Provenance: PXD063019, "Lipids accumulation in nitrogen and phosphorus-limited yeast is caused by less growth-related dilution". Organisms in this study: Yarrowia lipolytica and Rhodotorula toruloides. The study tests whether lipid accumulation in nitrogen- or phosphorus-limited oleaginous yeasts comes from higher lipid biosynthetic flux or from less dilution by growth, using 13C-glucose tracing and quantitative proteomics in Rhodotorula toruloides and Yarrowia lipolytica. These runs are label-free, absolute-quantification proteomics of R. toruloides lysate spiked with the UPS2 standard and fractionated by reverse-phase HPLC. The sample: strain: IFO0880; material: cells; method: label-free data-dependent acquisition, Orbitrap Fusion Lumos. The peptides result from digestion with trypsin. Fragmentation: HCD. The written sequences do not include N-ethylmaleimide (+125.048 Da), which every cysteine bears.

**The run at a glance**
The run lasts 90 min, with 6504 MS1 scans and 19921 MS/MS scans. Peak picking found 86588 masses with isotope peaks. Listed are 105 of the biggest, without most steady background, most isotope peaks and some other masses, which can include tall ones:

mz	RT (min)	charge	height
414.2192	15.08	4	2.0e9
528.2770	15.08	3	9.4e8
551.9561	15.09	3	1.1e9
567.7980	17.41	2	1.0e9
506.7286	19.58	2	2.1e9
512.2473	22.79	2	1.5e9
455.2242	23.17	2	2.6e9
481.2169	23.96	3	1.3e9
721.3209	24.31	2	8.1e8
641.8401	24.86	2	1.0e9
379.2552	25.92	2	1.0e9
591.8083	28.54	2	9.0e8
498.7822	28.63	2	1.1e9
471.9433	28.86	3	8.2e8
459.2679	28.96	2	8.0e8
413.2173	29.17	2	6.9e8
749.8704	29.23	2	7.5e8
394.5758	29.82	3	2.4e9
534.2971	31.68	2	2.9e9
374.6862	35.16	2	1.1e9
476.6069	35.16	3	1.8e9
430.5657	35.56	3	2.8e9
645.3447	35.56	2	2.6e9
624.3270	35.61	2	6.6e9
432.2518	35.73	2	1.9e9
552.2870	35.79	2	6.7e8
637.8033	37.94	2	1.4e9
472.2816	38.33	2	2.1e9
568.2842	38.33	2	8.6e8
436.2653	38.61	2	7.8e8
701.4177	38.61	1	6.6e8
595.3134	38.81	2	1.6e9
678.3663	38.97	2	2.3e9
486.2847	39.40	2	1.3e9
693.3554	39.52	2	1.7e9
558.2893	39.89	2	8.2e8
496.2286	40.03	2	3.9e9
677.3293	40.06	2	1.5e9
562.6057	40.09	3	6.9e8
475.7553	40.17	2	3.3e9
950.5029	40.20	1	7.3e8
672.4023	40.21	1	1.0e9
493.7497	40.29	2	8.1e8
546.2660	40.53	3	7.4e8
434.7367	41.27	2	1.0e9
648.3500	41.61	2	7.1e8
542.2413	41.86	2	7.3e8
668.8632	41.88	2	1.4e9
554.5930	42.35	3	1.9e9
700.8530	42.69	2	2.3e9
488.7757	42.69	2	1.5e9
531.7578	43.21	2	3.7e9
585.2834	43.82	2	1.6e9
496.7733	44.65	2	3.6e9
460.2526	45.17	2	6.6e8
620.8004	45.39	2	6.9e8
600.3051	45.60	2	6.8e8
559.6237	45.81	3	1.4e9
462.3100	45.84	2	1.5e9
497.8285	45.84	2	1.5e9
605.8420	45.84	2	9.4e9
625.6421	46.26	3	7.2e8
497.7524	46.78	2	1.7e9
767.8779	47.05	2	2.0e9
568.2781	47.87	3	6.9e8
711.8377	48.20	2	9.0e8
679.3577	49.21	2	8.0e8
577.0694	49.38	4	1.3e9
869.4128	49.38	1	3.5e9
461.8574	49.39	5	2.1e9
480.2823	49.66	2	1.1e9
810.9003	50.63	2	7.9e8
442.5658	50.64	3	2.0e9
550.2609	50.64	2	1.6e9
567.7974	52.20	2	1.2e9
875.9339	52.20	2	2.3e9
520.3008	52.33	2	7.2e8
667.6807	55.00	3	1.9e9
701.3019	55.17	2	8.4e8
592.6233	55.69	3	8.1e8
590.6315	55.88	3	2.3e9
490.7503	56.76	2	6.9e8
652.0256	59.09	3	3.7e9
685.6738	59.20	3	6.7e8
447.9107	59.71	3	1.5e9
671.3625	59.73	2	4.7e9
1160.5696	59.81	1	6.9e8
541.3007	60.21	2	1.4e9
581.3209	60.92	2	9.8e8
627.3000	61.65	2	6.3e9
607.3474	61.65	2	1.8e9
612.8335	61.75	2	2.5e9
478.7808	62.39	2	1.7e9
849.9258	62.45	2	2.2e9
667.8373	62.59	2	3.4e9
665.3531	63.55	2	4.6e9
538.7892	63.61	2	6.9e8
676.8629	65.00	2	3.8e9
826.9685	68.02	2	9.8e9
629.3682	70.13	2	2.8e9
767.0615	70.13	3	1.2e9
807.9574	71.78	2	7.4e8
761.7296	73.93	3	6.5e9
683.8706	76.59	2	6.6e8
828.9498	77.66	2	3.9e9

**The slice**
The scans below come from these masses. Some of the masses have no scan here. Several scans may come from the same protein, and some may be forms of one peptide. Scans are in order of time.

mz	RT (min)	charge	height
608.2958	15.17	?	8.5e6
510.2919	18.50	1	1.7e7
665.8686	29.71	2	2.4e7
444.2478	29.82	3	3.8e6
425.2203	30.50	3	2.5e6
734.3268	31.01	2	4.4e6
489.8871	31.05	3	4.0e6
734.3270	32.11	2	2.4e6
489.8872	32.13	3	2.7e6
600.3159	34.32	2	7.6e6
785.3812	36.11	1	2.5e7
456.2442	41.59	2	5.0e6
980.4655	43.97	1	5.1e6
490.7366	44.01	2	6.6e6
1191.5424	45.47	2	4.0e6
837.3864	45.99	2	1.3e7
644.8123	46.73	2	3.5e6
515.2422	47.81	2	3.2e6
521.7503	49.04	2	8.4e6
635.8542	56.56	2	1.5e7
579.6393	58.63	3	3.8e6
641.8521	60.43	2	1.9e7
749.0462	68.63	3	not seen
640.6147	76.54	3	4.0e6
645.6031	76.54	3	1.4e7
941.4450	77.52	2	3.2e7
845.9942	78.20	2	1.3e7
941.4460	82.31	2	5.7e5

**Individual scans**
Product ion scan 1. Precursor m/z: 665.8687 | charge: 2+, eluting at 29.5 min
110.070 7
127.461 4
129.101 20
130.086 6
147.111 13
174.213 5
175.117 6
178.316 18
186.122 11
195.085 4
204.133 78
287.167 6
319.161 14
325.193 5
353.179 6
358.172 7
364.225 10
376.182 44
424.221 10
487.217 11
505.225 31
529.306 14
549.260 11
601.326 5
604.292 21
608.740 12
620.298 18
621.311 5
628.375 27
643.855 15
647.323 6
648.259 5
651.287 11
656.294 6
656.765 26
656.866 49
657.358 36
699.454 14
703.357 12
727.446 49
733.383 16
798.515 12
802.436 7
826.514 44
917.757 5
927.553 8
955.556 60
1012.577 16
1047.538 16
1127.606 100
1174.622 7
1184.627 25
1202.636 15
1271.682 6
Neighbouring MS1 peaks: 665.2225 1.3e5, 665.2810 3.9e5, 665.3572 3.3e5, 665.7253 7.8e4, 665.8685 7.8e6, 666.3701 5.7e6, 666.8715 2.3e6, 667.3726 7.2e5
Candidate: RTTAVVVVEGDGK
Certainty: 0.99
Protein: Uncharacterized protein (FGENESH: predicted gene_5.106, A0A0K3CDS1)
What each peak is:
- 1127.606: b11
- 204.133: y2
- 955.556: b9
- 727.446: b7
- 656.866: parent-18^2
- 376.182: y4
- 826.514: b8
- 657.358: parent-17^2
- 505.225: y5
- 628.375: b6
- 1184.627: b12
- 604.292: y6
- 129.101: y1-18
- 1012.577: b10
- 319.161: y3
- 699.454: a7
- 529.306: b5
- 147.111: y1
- 798.515: a8
- 703.357: y7
- 186.122: y2-18
- 487.217: y5-18
- 364.225: b7^2
- 802.436: y8
- 1174.622: y12
- 358.172: y4-18
- 130.086: y1-17

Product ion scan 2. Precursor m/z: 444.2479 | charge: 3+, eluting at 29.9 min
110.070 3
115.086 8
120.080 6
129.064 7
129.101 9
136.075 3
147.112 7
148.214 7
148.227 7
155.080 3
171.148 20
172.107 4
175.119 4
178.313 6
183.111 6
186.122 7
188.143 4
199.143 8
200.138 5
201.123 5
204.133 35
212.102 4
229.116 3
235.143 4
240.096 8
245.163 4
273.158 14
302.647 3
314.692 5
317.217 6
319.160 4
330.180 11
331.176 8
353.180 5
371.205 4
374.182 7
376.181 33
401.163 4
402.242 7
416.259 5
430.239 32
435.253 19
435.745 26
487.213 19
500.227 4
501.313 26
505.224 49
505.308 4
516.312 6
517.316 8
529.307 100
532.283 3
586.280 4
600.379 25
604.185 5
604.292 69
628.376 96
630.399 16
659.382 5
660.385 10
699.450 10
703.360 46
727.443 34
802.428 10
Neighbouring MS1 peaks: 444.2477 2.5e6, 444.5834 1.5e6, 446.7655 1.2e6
The same neutral mass as scan 1, at another charge and at about the same time. Shared peaks include scan 1's y1, y2, y3, y4, y5, y6, y7 and y8.
Candidate: RTTAVVVVEGDGK
Certainty: 0.99
Protein: Uncharacterized protein (FGENESH: predicted gene_5.106, A0A0K3CDS1)
What each peak is:
- 529.307: b5
- 628.376: b6
- 604.292: y6
- 505.224: y5
- 703.360: y7
- 204.133: y2
- 727.443: b7
- 376.181: y4
- 430.239: b4
- 501.313: a5
- 600.379: a6
- 171.148: int VV-28
- 487.213: y5-18
- 802.428: y8
- 699.450: a7
- 129.101: y1-18
- 199.143: int VV
- 186.122: y2-18
- 147.112: y1
- 402.242: a4
- 314.692: b6^2
- 201.123: int VE-28
- 319.160: y3
- 401.163: int VEGD
- 586.280: y6-18
- 229.116: int VE
- 302.647: y6^2

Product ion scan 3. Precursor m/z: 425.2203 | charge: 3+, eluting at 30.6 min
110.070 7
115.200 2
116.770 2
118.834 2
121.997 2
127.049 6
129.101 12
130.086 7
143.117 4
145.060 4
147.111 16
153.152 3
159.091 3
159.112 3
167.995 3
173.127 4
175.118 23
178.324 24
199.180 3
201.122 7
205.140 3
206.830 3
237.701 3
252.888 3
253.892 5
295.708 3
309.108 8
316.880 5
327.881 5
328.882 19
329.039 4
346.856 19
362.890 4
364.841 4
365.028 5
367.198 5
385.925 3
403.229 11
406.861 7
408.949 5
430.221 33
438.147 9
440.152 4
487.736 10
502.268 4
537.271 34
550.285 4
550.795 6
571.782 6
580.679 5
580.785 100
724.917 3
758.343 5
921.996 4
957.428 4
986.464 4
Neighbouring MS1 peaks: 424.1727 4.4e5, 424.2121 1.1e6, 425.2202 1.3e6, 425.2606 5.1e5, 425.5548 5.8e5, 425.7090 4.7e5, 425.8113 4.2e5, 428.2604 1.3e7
Candidate: ISVDGQRDLDR
Certainty: 0.95
Protein: RHTO0S04e11188g1_1 (RHTO0S_04e11188g, A0A061AQF6)
What each peak is:
- 580.785: y10^2
- 537.271: y9^2
- 430.221: y7^2
- 175.118: y1
- 403.229: y3
- 487.736: y8^2
- 201.122: b2
- 571.782: y10-18^2
- 957.428: y8-17
- 173.127: a2

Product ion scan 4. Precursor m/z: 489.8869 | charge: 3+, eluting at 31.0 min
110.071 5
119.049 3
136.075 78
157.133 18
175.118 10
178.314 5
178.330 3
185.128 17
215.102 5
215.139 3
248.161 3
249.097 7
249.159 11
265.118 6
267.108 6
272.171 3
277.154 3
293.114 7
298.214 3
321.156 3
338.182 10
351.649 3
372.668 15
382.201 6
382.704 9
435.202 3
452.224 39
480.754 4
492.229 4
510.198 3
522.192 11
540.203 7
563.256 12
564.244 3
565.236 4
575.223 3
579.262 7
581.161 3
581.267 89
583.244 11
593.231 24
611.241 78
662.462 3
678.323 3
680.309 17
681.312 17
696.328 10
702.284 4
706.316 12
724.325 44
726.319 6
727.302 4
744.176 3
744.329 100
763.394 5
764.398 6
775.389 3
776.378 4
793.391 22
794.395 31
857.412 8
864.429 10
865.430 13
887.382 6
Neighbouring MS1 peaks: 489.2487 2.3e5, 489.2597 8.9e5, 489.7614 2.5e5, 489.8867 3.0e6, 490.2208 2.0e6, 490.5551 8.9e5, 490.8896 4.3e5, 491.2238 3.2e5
Candidate: EHTN[Deamidated]GALYENYR
Certainty: 0.95
Protein: BY PROTMAP: gi|472586028|gb|EMS23570.1| septin AspB [Rhodosporidium toruloides NP11] gi|647395569|emb|CDR37087.1| RHTO0S02e10594g1_1 [Rhodosporidium toruloides] (FGENESH: predicted gene_1.117, A0A0K3CAT7)
What each peak is:
- 744.329: y5
- 581.267: y4
- 611.241: b6
- 136.075: immonium Y
- 724.325: b7
- 452.224: y3
- 593.231: b6-18
- 157.133: int AL-28
- 185.128: int AL
- 372.668: y5^2
- 563.256: y4-18
- 706.316: b7-18
- 583.244: a6
- 249.159: int LY-28
- 522.192: b5-18
- 175.118: y1
- 696.328: a7
- 338.182: y2
- 857.412: y6
- 249.097: b2-18
- 293.114: int YE
- 540.203: b5
- 267.108: b2
- 265.118: int YE-28
- 887.382: b8
- 726.319: y5-18
- 110.071: immonium H
- 727.302: y5-17
- 277.154: int LY
- 564.244: y4-17
- 435.202: y3-17
- 321.156: y2-17

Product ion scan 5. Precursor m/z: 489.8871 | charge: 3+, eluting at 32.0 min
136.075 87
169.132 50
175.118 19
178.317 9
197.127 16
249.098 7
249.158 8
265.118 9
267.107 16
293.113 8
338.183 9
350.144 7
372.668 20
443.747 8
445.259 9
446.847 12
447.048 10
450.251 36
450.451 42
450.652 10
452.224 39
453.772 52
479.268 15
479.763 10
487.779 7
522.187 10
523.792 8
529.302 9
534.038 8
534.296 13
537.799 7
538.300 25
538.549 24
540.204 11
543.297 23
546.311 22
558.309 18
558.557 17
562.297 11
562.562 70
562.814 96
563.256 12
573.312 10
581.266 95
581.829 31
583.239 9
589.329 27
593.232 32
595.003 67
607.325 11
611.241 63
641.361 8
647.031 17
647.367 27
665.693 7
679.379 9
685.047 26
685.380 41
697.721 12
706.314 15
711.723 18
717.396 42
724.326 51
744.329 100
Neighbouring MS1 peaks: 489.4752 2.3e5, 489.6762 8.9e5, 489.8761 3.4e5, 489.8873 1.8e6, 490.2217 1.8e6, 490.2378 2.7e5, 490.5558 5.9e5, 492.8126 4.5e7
Same precursor as scan 4. Recurring here: that scan's b6, b7, y1, y2, y3, y4, y5 and y5^2.
Candidate: EHTN[Deamidated]GALYENYR
Certainty: 0.95
Protein: BY PROTMAP: gi|472586028|gb|EMS23570.1| septin AspB [Rhodosporidium toruloides NP11] gi|647395569|emb|CDR37087.1| RHTO0S02e10594g1_1 [Rhodosporidium toruloides] (FGENESH: predicted gene_1.117, A0A0K3CAT7)
What each peak is:
- 744.329: y5
- 581.266: y4
- 136.075: immonium Y
- 611.241: b6
- 724.326: b7
- 452.224: y3
- 593.232: b6-18
- 372.668: y5^2
- 175.118: y1
- 267.107: b2
- 706.314: b7-18
- 563.256: y4-18
- 540.204: b5
- 338.183: y2
- 350.144: b3-18
- 249.098: b2-18

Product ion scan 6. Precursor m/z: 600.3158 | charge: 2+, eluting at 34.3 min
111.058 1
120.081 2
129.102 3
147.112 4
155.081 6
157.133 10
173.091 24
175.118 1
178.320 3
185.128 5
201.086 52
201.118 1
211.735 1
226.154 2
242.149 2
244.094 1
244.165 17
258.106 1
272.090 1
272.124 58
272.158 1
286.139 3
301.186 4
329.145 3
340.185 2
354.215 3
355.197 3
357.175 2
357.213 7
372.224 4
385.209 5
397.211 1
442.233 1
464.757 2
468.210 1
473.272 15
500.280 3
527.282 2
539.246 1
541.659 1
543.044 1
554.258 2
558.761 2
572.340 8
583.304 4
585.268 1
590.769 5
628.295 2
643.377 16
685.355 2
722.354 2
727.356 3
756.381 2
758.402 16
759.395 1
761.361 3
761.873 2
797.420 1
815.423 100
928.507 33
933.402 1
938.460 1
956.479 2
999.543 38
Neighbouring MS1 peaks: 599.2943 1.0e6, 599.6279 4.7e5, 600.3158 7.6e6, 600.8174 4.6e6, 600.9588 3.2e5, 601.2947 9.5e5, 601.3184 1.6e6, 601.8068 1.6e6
Candidate: AEALGDAVTQPK
Certainty: 0.99
Protein: Cytochrome b-c1 complex subunit 2, mitochondrial (FGENESH: predicted gene_17.68, A0A0K3CP13)
What each peak is:
- 815.423: y8
- 272.124: b3
- 201.086: b2
- 999.543: y10
- 928.507: y9
- 173.091: a2
- 244.165: y2
- 643.377: y6
- 758.402: y7
- 473.272: y4
- 157.133: int AL-28
- 572.340: y5
- 357.213: a4
- 385.209: b4
- 185.128: int AL
- 372.224: y3
- 147.112: y1
- 354.215: y3-18
- 286.139: int LGD
- 500.280: y10^2
- 355.197: y3-17
- 129.102: y1-18
- 727.356: b8
- 357.175: int ALGD
- 464.757: y9^2
- 242.149: int ALG
- 226.154: y2-18
- 956.479: b10
- 628.295: b7
- 272.158: int AVT
- 797.420: y8-18
- 442.233: b5
- 938.460: b10-18
- 244.094: int GDA
- 539.246: b6-18

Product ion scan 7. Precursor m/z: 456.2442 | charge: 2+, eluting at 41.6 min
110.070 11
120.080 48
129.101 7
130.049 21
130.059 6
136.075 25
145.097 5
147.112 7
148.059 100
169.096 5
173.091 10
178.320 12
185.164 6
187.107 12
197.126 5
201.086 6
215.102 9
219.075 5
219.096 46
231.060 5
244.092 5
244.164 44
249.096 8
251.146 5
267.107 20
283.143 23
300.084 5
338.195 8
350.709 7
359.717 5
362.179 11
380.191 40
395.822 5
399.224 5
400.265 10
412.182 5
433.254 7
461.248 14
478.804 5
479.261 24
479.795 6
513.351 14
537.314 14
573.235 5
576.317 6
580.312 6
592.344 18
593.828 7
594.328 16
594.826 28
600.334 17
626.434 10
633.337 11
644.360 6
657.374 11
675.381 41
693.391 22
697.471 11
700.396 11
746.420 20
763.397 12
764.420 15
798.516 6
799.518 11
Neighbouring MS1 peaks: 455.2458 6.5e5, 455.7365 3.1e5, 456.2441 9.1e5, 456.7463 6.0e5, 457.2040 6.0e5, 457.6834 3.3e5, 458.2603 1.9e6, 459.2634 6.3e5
Candidate: EHLVLTAE
Certainty: 0.99
Protein: Cytochrome b-c1 complex subunit 2, mitochondrial (FGENESH: predicted gene_17.68, A0A0K3CP13)
What each peak is:
- 148.059: y1
- 219.096: y2
- 675.381: b6-18
- 380.191: b3
- 479.261: b4
- 693.391: b6
- 130.049: y1-18
- 267.107: b2
- 746.420: b7-18
- 592.344: b5
- 764.420: b7
- 461.248: b4-18
- 362.179: b3-18
- 110.070: immonium H
- 173.091: int TA
- 249.096: b2-18
- 338.195: b6-18^2
- 201.086: y2-18
- 145.097: int TA-28

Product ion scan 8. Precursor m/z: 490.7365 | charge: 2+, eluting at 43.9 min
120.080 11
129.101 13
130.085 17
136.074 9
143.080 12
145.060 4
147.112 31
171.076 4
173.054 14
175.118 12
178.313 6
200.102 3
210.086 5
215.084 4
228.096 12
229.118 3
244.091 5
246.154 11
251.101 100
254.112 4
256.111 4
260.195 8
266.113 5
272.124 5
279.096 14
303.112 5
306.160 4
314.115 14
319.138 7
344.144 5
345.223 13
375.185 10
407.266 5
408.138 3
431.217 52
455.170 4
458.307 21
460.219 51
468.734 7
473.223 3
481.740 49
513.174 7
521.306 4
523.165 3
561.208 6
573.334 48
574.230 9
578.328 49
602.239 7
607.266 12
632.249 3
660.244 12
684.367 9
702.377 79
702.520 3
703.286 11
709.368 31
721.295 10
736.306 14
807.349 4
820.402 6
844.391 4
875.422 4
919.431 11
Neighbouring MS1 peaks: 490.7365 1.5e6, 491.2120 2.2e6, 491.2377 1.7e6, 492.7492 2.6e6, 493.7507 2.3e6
Candidate: DYEDLVAR
Certainty: 0.95
Protein: DASH complex subunit DUO1 (RHTO0S_19e03202g, A0A061BFE9)
What each peak is:
- 251.101: a2
- 702.377: y6
- 573.334: y5
- 458.307: y4
- 279.096: b2
- 345.223: y3
- 175.118: y1
- 246.154: y2
- 684.367: y6-18
- 136.074: immonium Y
- 523.165: b4
- 229.118: int DL
- 408.138: b3

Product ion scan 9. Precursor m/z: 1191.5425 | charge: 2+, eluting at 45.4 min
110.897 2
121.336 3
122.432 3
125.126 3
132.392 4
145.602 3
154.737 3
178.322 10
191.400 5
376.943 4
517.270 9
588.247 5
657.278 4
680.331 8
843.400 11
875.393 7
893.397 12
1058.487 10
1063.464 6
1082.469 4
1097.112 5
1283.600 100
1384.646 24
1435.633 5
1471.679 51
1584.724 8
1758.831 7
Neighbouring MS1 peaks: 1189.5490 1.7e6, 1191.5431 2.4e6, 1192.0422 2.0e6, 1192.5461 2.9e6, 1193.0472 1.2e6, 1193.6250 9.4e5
Candidate: FASGSSSSSISTPQSQYYGGEVR
Certainty: 0.90
Protein: Cytochrome b-c1 complex subunit 2, mitochondrial (FGENESH: predicted gene_17.68, A0A0K3CP13)
What each peak is:
- 1283.600: y11
- 1471.679: y13
- 1384.646: y12
- 893.397: b10-18
- 843.400: y7
- 1058.487: y9
- 517.270: y5
- 680.331: y6
- 1758.831: y16

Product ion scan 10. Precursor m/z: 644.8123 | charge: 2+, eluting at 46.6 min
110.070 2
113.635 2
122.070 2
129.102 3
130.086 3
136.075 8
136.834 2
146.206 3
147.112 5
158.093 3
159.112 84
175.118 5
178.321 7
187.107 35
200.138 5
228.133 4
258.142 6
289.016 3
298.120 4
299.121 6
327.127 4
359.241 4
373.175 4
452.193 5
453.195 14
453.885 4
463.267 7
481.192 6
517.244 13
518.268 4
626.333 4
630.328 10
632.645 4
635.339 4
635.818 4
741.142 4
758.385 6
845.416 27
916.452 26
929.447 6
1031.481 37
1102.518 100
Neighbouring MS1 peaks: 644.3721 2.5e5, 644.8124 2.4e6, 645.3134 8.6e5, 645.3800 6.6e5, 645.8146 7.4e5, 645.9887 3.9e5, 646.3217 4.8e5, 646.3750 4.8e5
Candidate: SVADASQLCAAK
Certainty: 0.99
Protein: Uncharacterized protein (FGENESH: predicted gene_5.106, A0A0K3CDS1)
What each peak is:
- 1102.518: y10
- 159.112: a2
- 1031.481: y9
- 187.107: b2
- 845.416: y7
- 916.452: y8
- 517.244: y4
- 630.328: y5
- 758.385: y6
- 258.142: b3
- 200.138: y2-18
- 147.112: y1
- 373.175: b4
- 635.818: parent-18^2
- 129.102: y1-18
- 130.086: y1-17

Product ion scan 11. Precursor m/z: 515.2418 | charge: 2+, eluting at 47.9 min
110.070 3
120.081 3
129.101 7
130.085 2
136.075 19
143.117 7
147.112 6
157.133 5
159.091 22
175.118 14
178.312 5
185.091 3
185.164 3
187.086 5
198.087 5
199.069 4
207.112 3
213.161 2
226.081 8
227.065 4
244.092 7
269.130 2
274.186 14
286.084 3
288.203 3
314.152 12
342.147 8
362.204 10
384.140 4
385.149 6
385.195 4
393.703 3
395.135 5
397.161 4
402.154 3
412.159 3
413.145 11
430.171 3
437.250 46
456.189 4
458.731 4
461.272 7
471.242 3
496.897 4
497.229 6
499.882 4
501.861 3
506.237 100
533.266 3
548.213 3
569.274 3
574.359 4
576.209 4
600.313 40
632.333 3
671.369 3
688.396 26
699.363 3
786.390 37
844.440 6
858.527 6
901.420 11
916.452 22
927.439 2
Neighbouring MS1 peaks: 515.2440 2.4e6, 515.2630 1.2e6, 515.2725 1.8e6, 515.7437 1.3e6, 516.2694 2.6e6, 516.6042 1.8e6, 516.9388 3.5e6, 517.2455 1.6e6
Candidate: QDWYYVR
Certainty: 0.99
Protein: RHTO0S04e11188g1_1 (RHTO0S_04e11188g, A0A061AQF6)
What each peak is:
- 506.237: parent-18^2
- 437.250: y3
- 600.313: y4
- 786.390: y5
- 159.091: immonium W
- 136.075: immonium Y
- 274.186: y2
- 175.118: y1
- 901.420: y6
- 413.145: b3-17
- 226.081: b2-18
- 244.092: b2
- 227.065: b2-17
- 576.209: b4-17
- 393.703: y5^2
- 430.171: b3
- 412.159: b3-18

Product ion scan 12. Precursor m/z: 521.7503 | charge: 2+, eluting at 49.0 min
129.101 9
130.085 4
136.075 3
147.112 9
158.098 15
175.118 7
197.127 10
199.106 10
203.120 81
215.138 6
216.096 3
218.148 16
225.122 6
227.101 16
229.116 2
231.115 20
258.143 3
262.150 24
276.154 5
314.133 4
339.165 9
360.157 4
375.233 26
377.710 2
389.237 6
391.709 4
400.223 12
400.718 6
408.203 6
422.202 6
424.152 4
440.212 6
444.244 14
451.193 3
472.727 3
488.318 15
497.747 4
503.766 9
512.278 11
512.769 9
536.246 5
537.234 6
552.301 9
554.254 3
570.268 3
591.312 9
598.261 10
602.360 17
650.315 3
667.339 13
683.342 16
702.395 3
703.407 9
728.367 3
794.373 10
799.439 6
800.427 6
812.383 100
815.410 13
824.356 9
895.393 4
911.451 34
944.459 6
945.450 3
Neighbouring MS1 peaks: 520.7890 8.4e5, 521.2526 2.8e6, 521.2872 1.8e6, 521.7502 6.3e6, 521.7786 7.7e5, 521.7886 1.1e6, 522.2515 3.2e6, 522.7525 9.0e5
Candidate: MVEMYLEK
Certainty: 0.99
Protein: Geranylgeranyl transferase type-2 subunit alpha (FGENESH: predicted gene_6.149, A0A0K3CJM8)
What each peak is:
- 812.383: y6
- 203.120: a2
- 911.451: y7
- 231.115: b2
- 683.342: y5
- 794.373: y6-18
- 552.301: y4
- 147.112: y1
- 129.101: y1-18
- 389.237: y3
- 537.234: int EMYL
- 276.154: y2
- 130.085: y1-17
- 360.157: b3
- 424.152: int EMY
- 136.075: immonium Y
- 258.143: y2-18
- 229.116: int VE

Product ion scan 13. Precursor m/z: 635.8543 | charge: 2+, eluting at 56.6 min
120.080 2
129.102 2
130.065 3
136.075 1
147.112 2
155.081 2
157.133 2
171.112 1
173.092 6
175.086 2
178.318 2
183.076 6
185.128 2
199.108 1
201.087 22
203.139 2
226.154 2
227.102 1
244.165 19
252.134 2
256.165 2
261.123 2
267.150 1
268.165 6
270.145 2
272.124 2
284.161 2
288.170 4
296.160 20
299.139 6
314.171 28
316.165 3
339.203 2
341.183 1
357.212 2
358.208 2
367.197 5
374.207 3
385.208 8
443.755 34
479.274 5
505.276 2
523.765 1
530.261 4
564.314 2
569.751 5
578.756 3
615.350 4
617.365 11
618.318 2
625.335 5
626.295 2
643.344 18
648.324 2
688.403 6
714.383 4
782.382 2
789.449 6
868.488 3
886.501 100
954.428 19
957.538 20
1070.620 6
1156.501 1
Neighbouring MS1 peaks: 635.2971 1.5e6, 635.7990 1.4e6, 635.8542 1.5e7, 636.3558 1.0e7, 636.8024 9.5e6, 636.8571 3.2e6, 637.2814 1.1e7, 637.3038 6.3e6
Candidate: EALAPTAPYIPK
Certainty: 0.99
Protein: RNA helicase (FGENESH: predicted gene_14.90, A0A0K3CLZ7)
What each peak is:
- 886.501: y8
- 443.755: y8^2
- 314.171: b3
- 201.087: b2
- 957.538: y9
- 296.160: b3-18
- 244.165: y2
- 643.344: int PTAPYI
- 617.365: y5
- 385.208: b4
- 173.092: a2
- 789.449: y7
- 183.076: b2-18
- 688.403: y6
- 1070.620: y10
- 367.197: b4-18
- 479.274: y9^2
- 530.261: int PTAPY
- 374.207: int PYI
- 868.488: y8-18
- 226.154: y2-18
- 357.212: a4
- 270.145: int APT
- 147.112: y1
- 185.128: int AL
- 252.134: int APT-18
- 129.102: y1-18
- 256.165: int ALA
- 261.123: int PY
- 157.133: int AL-28
- 341.183: int APTA
- 199.108: int PT
- 136.075: immonium Y
- 171.112: int PT-28

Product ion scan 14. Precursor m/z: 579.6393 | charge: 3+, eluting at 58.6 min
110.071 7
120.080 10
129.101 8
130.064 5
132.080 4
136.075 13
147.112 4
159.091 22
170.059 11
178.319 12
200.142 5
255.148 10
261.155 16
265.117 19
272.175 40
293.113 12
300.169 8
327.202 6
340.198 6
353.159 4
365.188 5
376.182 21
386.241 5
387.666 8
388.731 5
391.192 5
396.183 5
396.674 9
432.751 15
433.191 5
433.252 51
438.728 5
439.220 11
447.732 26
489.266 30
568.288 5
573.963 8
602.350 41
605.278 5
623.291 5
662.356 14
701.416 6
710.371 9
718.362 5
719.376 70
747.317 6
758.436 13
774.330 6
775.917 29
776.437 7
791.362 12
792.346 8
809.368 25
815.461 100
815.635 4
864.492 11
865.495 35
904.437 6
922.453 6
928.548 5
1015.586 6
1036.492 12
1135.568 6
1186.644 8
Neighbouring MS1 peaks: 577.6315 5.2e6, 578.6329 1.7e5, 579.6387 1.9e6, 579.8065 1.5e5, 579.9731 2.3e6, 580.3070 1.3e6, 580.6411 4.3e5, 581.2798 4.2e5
Candidate: WIGGHGNSIGGVIIDGGK
Certainty: 0.99
Protein: O-acetylhomoserine ami (FGENESH: predicted gene_9.309, A0A0K3CK82)
What each peak is:
- 815.461: y9
- 719.376: y16^2
- 602.350: y6
- 272.175: a2
- 489.266: y5
- 775.917: y17^2
- 809.368: b8
- 159.091: immonium W
- 376.182: y4
- 261.155: y3
- 662.356: y14^2
- 758.436: y8
- 791.362: b8-18
- 1036.492: b11
- 710.371: y16-18^2
- 396.674: b8-17^2
- 792.346: b8-17
- 300.169: b2
- 129.101: y1-18
- 1186.644: y13
- 573.963: parent-17^3
- 110.071: immonium H
- 904.437: b9-18
- 1015.586: y11
- 327.202: int IGGV
- 701.416: y7
- 1135.568: b12
- 922.453: b9
- 396.183: b8-18^2
- 928.548: y10
- 568.288: b12^2
- 353.159: b7-17^2
- 147.112: y1

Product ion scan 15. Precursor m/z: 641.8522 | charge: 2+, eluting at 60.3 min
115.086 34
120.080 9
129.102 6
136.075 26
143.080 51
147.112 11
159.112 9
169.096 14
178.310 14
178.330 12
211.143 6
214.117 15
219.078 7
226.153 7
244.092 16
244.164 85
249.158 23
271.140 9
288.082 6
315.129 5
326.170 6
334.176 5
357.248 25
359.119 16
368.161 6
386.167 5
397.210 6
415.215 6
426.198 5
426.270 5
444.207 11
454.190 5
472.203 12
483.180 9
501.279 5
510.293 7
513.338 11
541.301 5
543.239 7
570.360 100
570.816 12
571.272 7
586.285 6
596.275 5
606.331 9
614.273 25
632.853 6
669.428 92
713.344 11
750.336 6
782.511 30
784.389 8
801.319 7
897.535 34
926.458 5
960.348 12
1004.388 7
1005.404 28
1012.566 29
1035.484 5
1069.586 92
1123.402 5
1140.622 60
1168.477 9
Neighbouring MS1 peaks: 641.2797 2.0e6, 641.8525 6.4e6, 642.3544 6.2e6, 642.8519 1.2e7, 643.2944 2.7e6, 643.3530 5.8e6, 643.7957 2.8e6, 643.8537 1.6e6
Candidate: AAAGDDLVGGVLPK
Certainty: 0.99
Protein: Uncharacterized protein (FGENESH: predicted gene_5.106, A0A0K3CDS1)
What each peak is:
- 570.360: y6
- 1069.586: y11
- 669.428: y7
- 244.164: y2
- 1140.622: y12
- 143.080: b2
- 115.086: a2
- 897.535: y9
- 782.511: y8
- 1012.566: y10
- 357.248: y3
- 614.273: b7
- 359.119: int AGDD
- 244.092: int AGD
- 214.117: b3
- 570.816: y12^2
- 513.338: y5
- 713.344: b8
- 147.112: y1
- 606.331: y13^2
- 271.140: b4
- 483.180: b6-18
- 226.153: y2-18
- 211.143: int LP
- 288.082: int GDD
- 129.102: y1-18
- 632.853: parent-18^2
- 586.285: a7
- 368.161: b5-18
- 926.458: b11
- 386.167: b5
- 315.129: int AAGD

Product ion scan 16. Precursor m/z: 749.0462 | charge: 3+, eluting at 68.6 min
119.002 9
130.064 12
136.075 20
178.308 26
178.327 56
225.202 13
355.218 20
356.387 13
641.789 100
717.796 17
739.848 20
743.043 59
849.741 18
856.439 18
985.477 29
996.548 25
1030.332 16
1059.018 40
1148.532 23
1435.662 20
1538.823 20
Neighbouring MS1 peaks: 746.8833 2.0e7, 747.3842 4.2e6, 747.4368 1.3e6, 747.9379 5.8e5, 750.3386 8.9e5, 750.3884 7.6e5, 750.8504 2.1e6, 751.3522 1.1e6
Candidate: KPFNPLLGETYECIRPDK
Certainty: 0.90
Protein: BY PROTMAP: gi|472585030|gb|EMS22596.1| oxysterol-binding protein [Rhodosporidium toruloides NP11] gi|647403349|emb|CDR49477.1| RHTO0S27e00518g1_1 [Rhodosporidium toruloides] (FGENESH: predicted gene_6.32, A0A0K3CBX3)
What each peak is:
- 743.043: parent-18^3
- 1059.018: y17^2
- 985.477: y7
- 996.548: b9
- 1148.532: y8
- 136.075: immonium Y
- 355.218: b3-18
- 1435.662: y11
- 856.439: y6

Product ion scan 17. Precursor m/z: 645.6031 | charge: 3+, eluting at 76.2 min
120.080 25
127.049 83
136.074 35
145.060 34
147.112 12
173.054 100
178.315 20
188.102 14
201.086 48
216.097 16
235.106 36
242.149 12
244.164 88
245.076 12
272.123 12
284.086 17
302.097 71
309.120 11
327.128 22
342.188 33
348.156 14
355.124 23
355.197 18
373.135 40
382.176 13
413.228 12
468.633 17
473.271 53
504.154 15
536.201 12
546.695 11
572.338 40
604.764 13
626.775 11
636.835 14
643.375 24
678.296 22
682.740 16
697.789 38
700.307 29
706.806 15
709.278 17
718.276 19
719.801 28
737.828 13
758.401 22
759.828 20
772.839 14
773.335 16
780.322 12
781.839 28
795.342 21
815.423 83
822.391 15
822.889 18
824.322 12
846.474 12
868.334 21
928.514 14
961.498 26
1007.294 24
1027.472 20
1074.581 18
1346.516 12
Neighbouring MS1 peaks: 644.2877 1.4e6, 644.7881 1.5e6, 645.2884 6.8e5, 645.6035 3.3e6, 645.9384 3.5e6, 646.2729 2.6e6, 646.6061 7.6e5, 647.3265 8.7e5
Compared with scan 6, the neutral mass is about 735.17 Da heavier. Shared peaks include scan 6's y1, y2, y4, y5, y6, y7, y8 and y9. Moved by the same mass: scan 6's b3 to 1007.294 (b9 here).
Candidate: GDEAYFAEALGDAVTQPK + an iron(III) ion in place of three protons (+52.911 Da) (site open)
Certainty: 0.90
Protein: Cytochrome b-c1 complex subunit 2, mitochondrial (FGENESH: predicted gene_17.68, A0A0K3CP13)
What each peak is:
- 173.054: b2
- 244.164: y2
- 815.423: y8
- 302.097: b3
- 473.271: y4
- 201.086: int EA
- 373.135: b4
- 572.338: y5
- 235.106: int AY
- 136.074: immonium Y
- 145.060: a2
- 700.307: y13^2
- 781.839: y14^2
- 120.080: immonium F
- 643.375: y6
- 1007.294: b9
- 355.124: b4-18
- 758.401: y7
- 355.197: y3-17
- 284.086: b3-18
- 773.335: y14-18^2+i
- 928.514: y9
- 772.839: y14-18^2
- 382.176: int AYF
- 536.201: b5
- 242.149: int ALG
- 245.076: int DE
- 147.112: y1
- 626.775: y12^2

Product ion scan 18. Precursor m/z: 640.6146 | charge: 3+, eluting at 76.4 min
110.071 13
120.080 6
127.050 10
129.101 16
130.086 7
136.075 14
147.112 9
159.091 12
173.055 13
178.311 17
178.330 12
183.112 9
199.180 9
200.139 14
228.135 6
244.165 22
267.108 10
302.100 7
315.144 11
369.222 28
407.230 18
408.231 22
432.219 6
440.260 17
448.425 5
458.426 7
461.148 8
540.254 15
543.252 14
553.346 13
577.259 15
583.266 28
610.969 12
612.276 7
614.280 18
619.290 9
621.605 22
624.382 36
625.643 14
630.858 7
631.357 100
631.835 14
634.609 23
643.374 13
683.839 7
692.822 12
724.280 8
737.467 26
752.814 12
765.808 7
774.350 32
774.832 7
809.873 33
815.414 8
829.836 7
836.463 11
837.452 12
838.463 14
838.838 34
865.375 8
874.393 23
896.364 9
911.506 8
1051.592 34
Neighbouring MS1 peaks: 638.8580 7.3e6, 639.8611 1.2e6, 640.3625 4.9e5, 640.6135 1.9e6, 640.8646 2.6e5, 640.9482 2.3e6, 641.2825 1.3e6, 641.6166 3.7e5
Compared with scan 17, this peptide measures about 14.97 Da lighter. Recurring here: that scan's b2, b3, y1, y2, y6 and y8. Moved by the same mass, divided by the ion's charge: that scan's y12^2 to 619.290, y13^2 to 692.822, y14^2 to 774.350.
Candidate: GDEAYFAEALGDAVTQPK + a calcium ion in place of two protons (+37.947 Da) (site open)
Certainty: 0.90
Protein: Cytochrome b-c1 complex subunit 2, mitochondrial (FGENESH: predicted gene_17.68, A0A0K3CP13)
What each peak is:
- 809.873: y15^2
- 774.350: y14^2
- 583.266: y16^3
- 874.393: y16^2
- 634.609: parent-18^3
- 244.165: y2
- 621.605: y17^3
- 129.101: y1-18
- 540.254: y15^3
- 136.075: immonium Y
- 643.374: y6
- 173.055: b2
- 692.822: y13^2
- 619.290: y12^2
- 147.112: y1
- 815.414: y8
- 302.100: b3
- 130.086: y1-17
- 228.135: y4-18^2
- 120.080: immonium F

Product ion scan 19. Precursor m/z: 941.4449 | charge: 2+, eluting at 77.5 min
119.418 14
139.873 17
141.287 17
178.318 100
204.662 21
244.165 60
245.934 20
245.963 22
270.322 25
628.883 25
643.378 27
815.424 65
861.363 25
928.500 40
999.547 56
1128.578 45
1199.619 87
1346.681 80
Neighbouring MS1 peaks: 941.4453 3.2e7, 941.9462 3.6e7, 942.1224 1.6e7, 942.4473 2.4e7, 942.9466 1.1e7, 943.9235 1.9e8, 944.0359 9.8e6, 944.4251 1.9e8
Relative to scan 18, the neutral mass is about 37.95 Da lighter. Shared peaks include that scan's y2, y6 and y8.
Candidate: GDEAYFAEALGDAVTQPK
Certainty: 0.90
Protein: Cytochrome b-c1 complex subunit 2, mitochondrial (FGENESH: predicted gene_17.68, A0A0K3CP13)
What each peak is:
- 1199.619: y12
- 1346.681: y13
- 815.424: y8
- 244.165: y2
- 999.547: y10
- 1128.578: y11
- 928.500: y9
- 643.378: y6

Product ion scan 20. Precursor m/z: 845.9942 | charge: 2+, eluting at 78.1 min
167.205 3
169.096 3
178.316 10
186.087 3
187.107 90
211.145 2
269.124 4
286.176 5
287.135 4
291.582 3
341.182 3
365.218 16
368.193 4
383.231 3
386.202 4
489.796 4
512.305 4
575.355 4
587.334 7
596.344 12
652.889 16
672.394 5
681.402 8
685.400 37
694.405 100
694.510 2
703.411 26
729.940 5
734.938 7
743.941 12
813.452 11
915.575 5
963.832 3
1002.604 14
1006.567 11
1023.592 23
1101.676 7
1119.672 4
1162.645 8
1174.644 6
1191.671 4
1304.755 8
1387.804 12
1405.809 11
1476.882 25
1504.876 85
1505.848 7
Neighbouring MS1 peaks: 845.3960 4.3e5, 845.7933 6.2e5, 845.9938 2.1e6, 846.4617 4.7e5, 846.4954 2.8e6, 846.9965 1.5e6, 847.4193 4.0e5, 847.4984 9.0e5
Candidate: QGTVSALRPLPALTVPA
Certainty: 0.99
Protein: Uncharacterized protein (FGENESH: predicted gene_5.106, A0A0K3CDS1)
What each peak is:
- 694.405: b14-18^2
- 187.107: y2
- 1504.876: b15
- 703.411: b14^2
- 1476.882: a15
- 1023.592: b10
- 652.889: b13^2
- 1387.804: b14-18
- 596.344: b12^2
- 743.941: b15-18^2
- 1006.567: b10-17
- 1405.809: b14
- 813.452: b8
- 1304.755: b13
- 587.334: b12-18^2
- 1174.644: b12-17
- 286.176: y3
- 1191.671: b12
- 269.124: b3-18
- 368.193: b4-18
- 287.135: b3
- 386.202: b4
- 512.305: b10^2
- 169.096: y2-18
- 383.231: int PALT
- 186.087: b2
- 211.145: int PL

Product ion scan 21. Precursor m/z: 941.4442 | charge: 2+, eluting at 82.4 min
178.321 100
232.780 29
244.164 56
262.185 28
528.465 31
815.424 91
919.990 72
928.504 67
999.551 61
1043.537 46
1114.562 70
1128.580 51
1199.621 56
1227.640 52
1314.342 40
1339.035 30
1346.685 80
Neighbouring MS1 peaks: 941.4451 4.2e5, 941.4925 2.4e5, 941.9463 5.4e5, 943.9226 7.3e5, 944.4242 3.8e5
The same precursor as scan 19, but 5 min later. Shared peaks include that scan's y2, y8, y9, y10, y11, y12 and y13.
Candidate: GDEAYFAEALGDAVTQPK
Certainty: 0.90
Protein: Cytochrome b-c1 complex subunit 2, mitochondrial (FGENESH: predicted gene_17.68, A0A0K3CP13)
What each peak is:
- 815.424: y8
- 1346.685: y13
- 928.504: y9
- 999.551: y10
- 244.164: y2
- 1199.621: y12
- 1128.580: y11

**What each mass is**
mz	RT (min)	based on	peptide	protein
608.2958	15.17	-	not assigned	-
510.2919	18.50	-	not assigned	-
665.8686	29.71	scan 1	RTTAVVVVEGDGK	Uncharacterized protein (A0A0K3CDS1)
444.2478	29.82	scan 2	RTTAVVVVEGDGK	Uncharacterized protein (A0A0K3CDS1)
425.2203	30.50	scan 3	ISVDGQRDLDR	RHTO0S04e11188g1_1 (A0A061AQF6)
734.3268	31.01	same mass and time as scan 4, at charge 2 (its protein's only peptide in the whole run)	EHTN[Deamidated]GALYENYR	BY PROTMAP: gi|472586028|gb|EMS23570.1| septin AspB [Rhodosporidium toruloides NP11] gi|647395569|emb|CDR37087.1| RHTO0S02e10594g1_1 [Rhodosporidium toruloides] (A0A0K3CAT7) (rests on one peptide)
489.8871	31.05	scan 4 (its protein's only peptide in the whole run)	EHTN[Deamidated]GALYENYR	BY PROTMAP: gi|472586028|gb|EMS23570.1| septin AspB [Rhodosporidium toruloides NP11] gi|647395569|emb|CDR37087.1| RHTO0S02e10594g1_1 [Rhodosporidium toruloides] (A0A0K3CAT7) (rests on one peptide)
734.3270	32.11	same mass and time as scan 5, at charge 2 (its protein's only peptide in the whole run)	EHTN[Deamidated]GALYENYR	BY PROTMAP: gi|472586028|gb|EMS23570.1| septin AspB [Rhodosporidium toruloides NP11] gi|647395569|emb|CDR37087.1| RHTO0S02e10594g1_1 [Rhodosporidium toruloides] (A0A0K3CAT7) (rests on one peptide)
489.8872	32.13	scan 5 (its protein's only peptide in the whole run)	EHTN[Deamidated]GALYENYR	BY PROTMAP: gi|472586028|gb|EMS23570.1| septin AspB [Rhodosporidium toruloides NP11] gi|647395569|emb|CDR37087.1| RHTO0S02e10594g1_1 [Rhodosporidium toruloides] (A0A0K3CAT7) (rests on one peptide)
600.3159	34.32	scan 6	AEALGDAVTQPK	Cytochrome b-c1 complex subunit 2, mitochondrial (A0A0K3CP13)
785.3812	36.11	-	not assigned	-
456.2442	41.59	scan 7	EHLVLTAE	Cytochrome b-c1 complex subunit 2, mitochondrial (A0A0K3CP13)
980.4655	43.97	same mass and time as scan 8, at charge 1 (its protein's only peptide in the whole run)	DYEDLVAR	DASH complex subunit DUO1 (A0A061BFE9) (rests on one peptide)
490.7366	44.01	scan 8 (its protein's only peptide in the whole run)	DYEDLVAR	DASH complex subunit DUO1 (A0A061BFE9) (rests on one peptide)
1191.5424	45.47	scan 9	FASGSSSSSISTPQSQYYGGEVR	Cytochrome b-c1 complex subunit 2, mitochondrial (A0A0K3CP13)
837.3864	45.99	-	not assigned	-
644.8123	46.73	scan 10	SVADASQLCAAK	Uncharacterized protein (A0A0K3CDS1)
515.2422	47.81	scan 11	QDWYYVR	RHTO0S04e11188g1_1 (A0A061AQF6)
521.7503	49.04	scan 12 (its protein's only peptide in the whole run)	MVEMYLEK	Geranylgeranyl transferase type-2 subunit alpha (A0A0K3CJM8) (rests on one peptide)
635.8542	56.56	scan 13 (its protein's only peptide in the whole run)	EALAPTAPYIPK	RNA helicase (A0A0K3CLZ7) (rests on one peptide)
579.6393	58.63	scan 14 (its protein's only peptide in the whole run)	WIGGHGNSIGGVIIDGGK	O-acetylhomoserine ami (A0A0K3CK82) (rests on one peptide)
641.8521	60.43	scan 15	AAAGDDLVGGVLPK	Uncharacterized protein (A0A0K3CDS1)
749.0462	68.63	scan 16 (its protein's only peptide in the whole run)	KPFNPLLGETYECIRPDK	BY PROTMAP: gi|472585030|gb|EMS22596.1| oxysterol-binding protein [Rhodosporidium toruloides NP11] gi|647403349|emb|CDR49477.1| RHTO0S27e00518g1_1 [Rhodosporidium toruloides] (A0A0K3CBX3) (rests on one peptide)
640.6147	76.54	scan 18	GDEAYFAEALGDAVTQPK plus a calcium ion in place of two protons (+37.947 Da), site not determined	Cytochrome b-c1 complex subunit 2, mitochondrial (A0A0K3CP13)
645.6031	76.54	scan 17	GDEAYFAEALGDAVTQPK with an iron(III) ion in place of three protons (+52.911 Da) (unlocalised)	Cytochrome b-c1 complex subunit 2, mitochondrial (A0A0K3CP13)
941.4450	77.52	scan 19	GDEAYFAEALGDAVTQPK	Cytochrome b-c1 complex subunit 2, mitochondrial (A0A0K3CP13)
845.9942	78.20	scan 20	QGTVSALRPLPALTVPA	Uncharacterized protein (A0A0K3CDS1)
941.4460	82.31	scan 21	GDEAYFAEALGDAVTQPK	Cytochrome b-c1 complex subunit 2, mitochondrial (A0A0K3CP13)

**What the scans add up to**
- Scans 1, 2, 10, 15 and 20: 4 peptides of Uncharacterized protein (FGENESH: predicted gene_5.106, A0A0K3CDS1). These scans cover residues 895-911, 914-925, 1100-1112 and 1472-1485 of its 1559 residues.
- Scans 3 and 11: 2 peptides of RHTO0S04e11188g1_1 (RHTO0S_04e11188g, A0A061AQF6). These scans cover residues 48-54 and 122-132 of its 151 residues.
- Scans 6, 7, 9, 17, 18, 19 and 21: 4 peptides of Cytochrome b-c1 complex subunit 2, mitochondrial (FGENESH: predicted gene_17.68, A0A0K3CP13). These scans cover residues 105-112, 116-133 and 225-247 of its 1176 residues.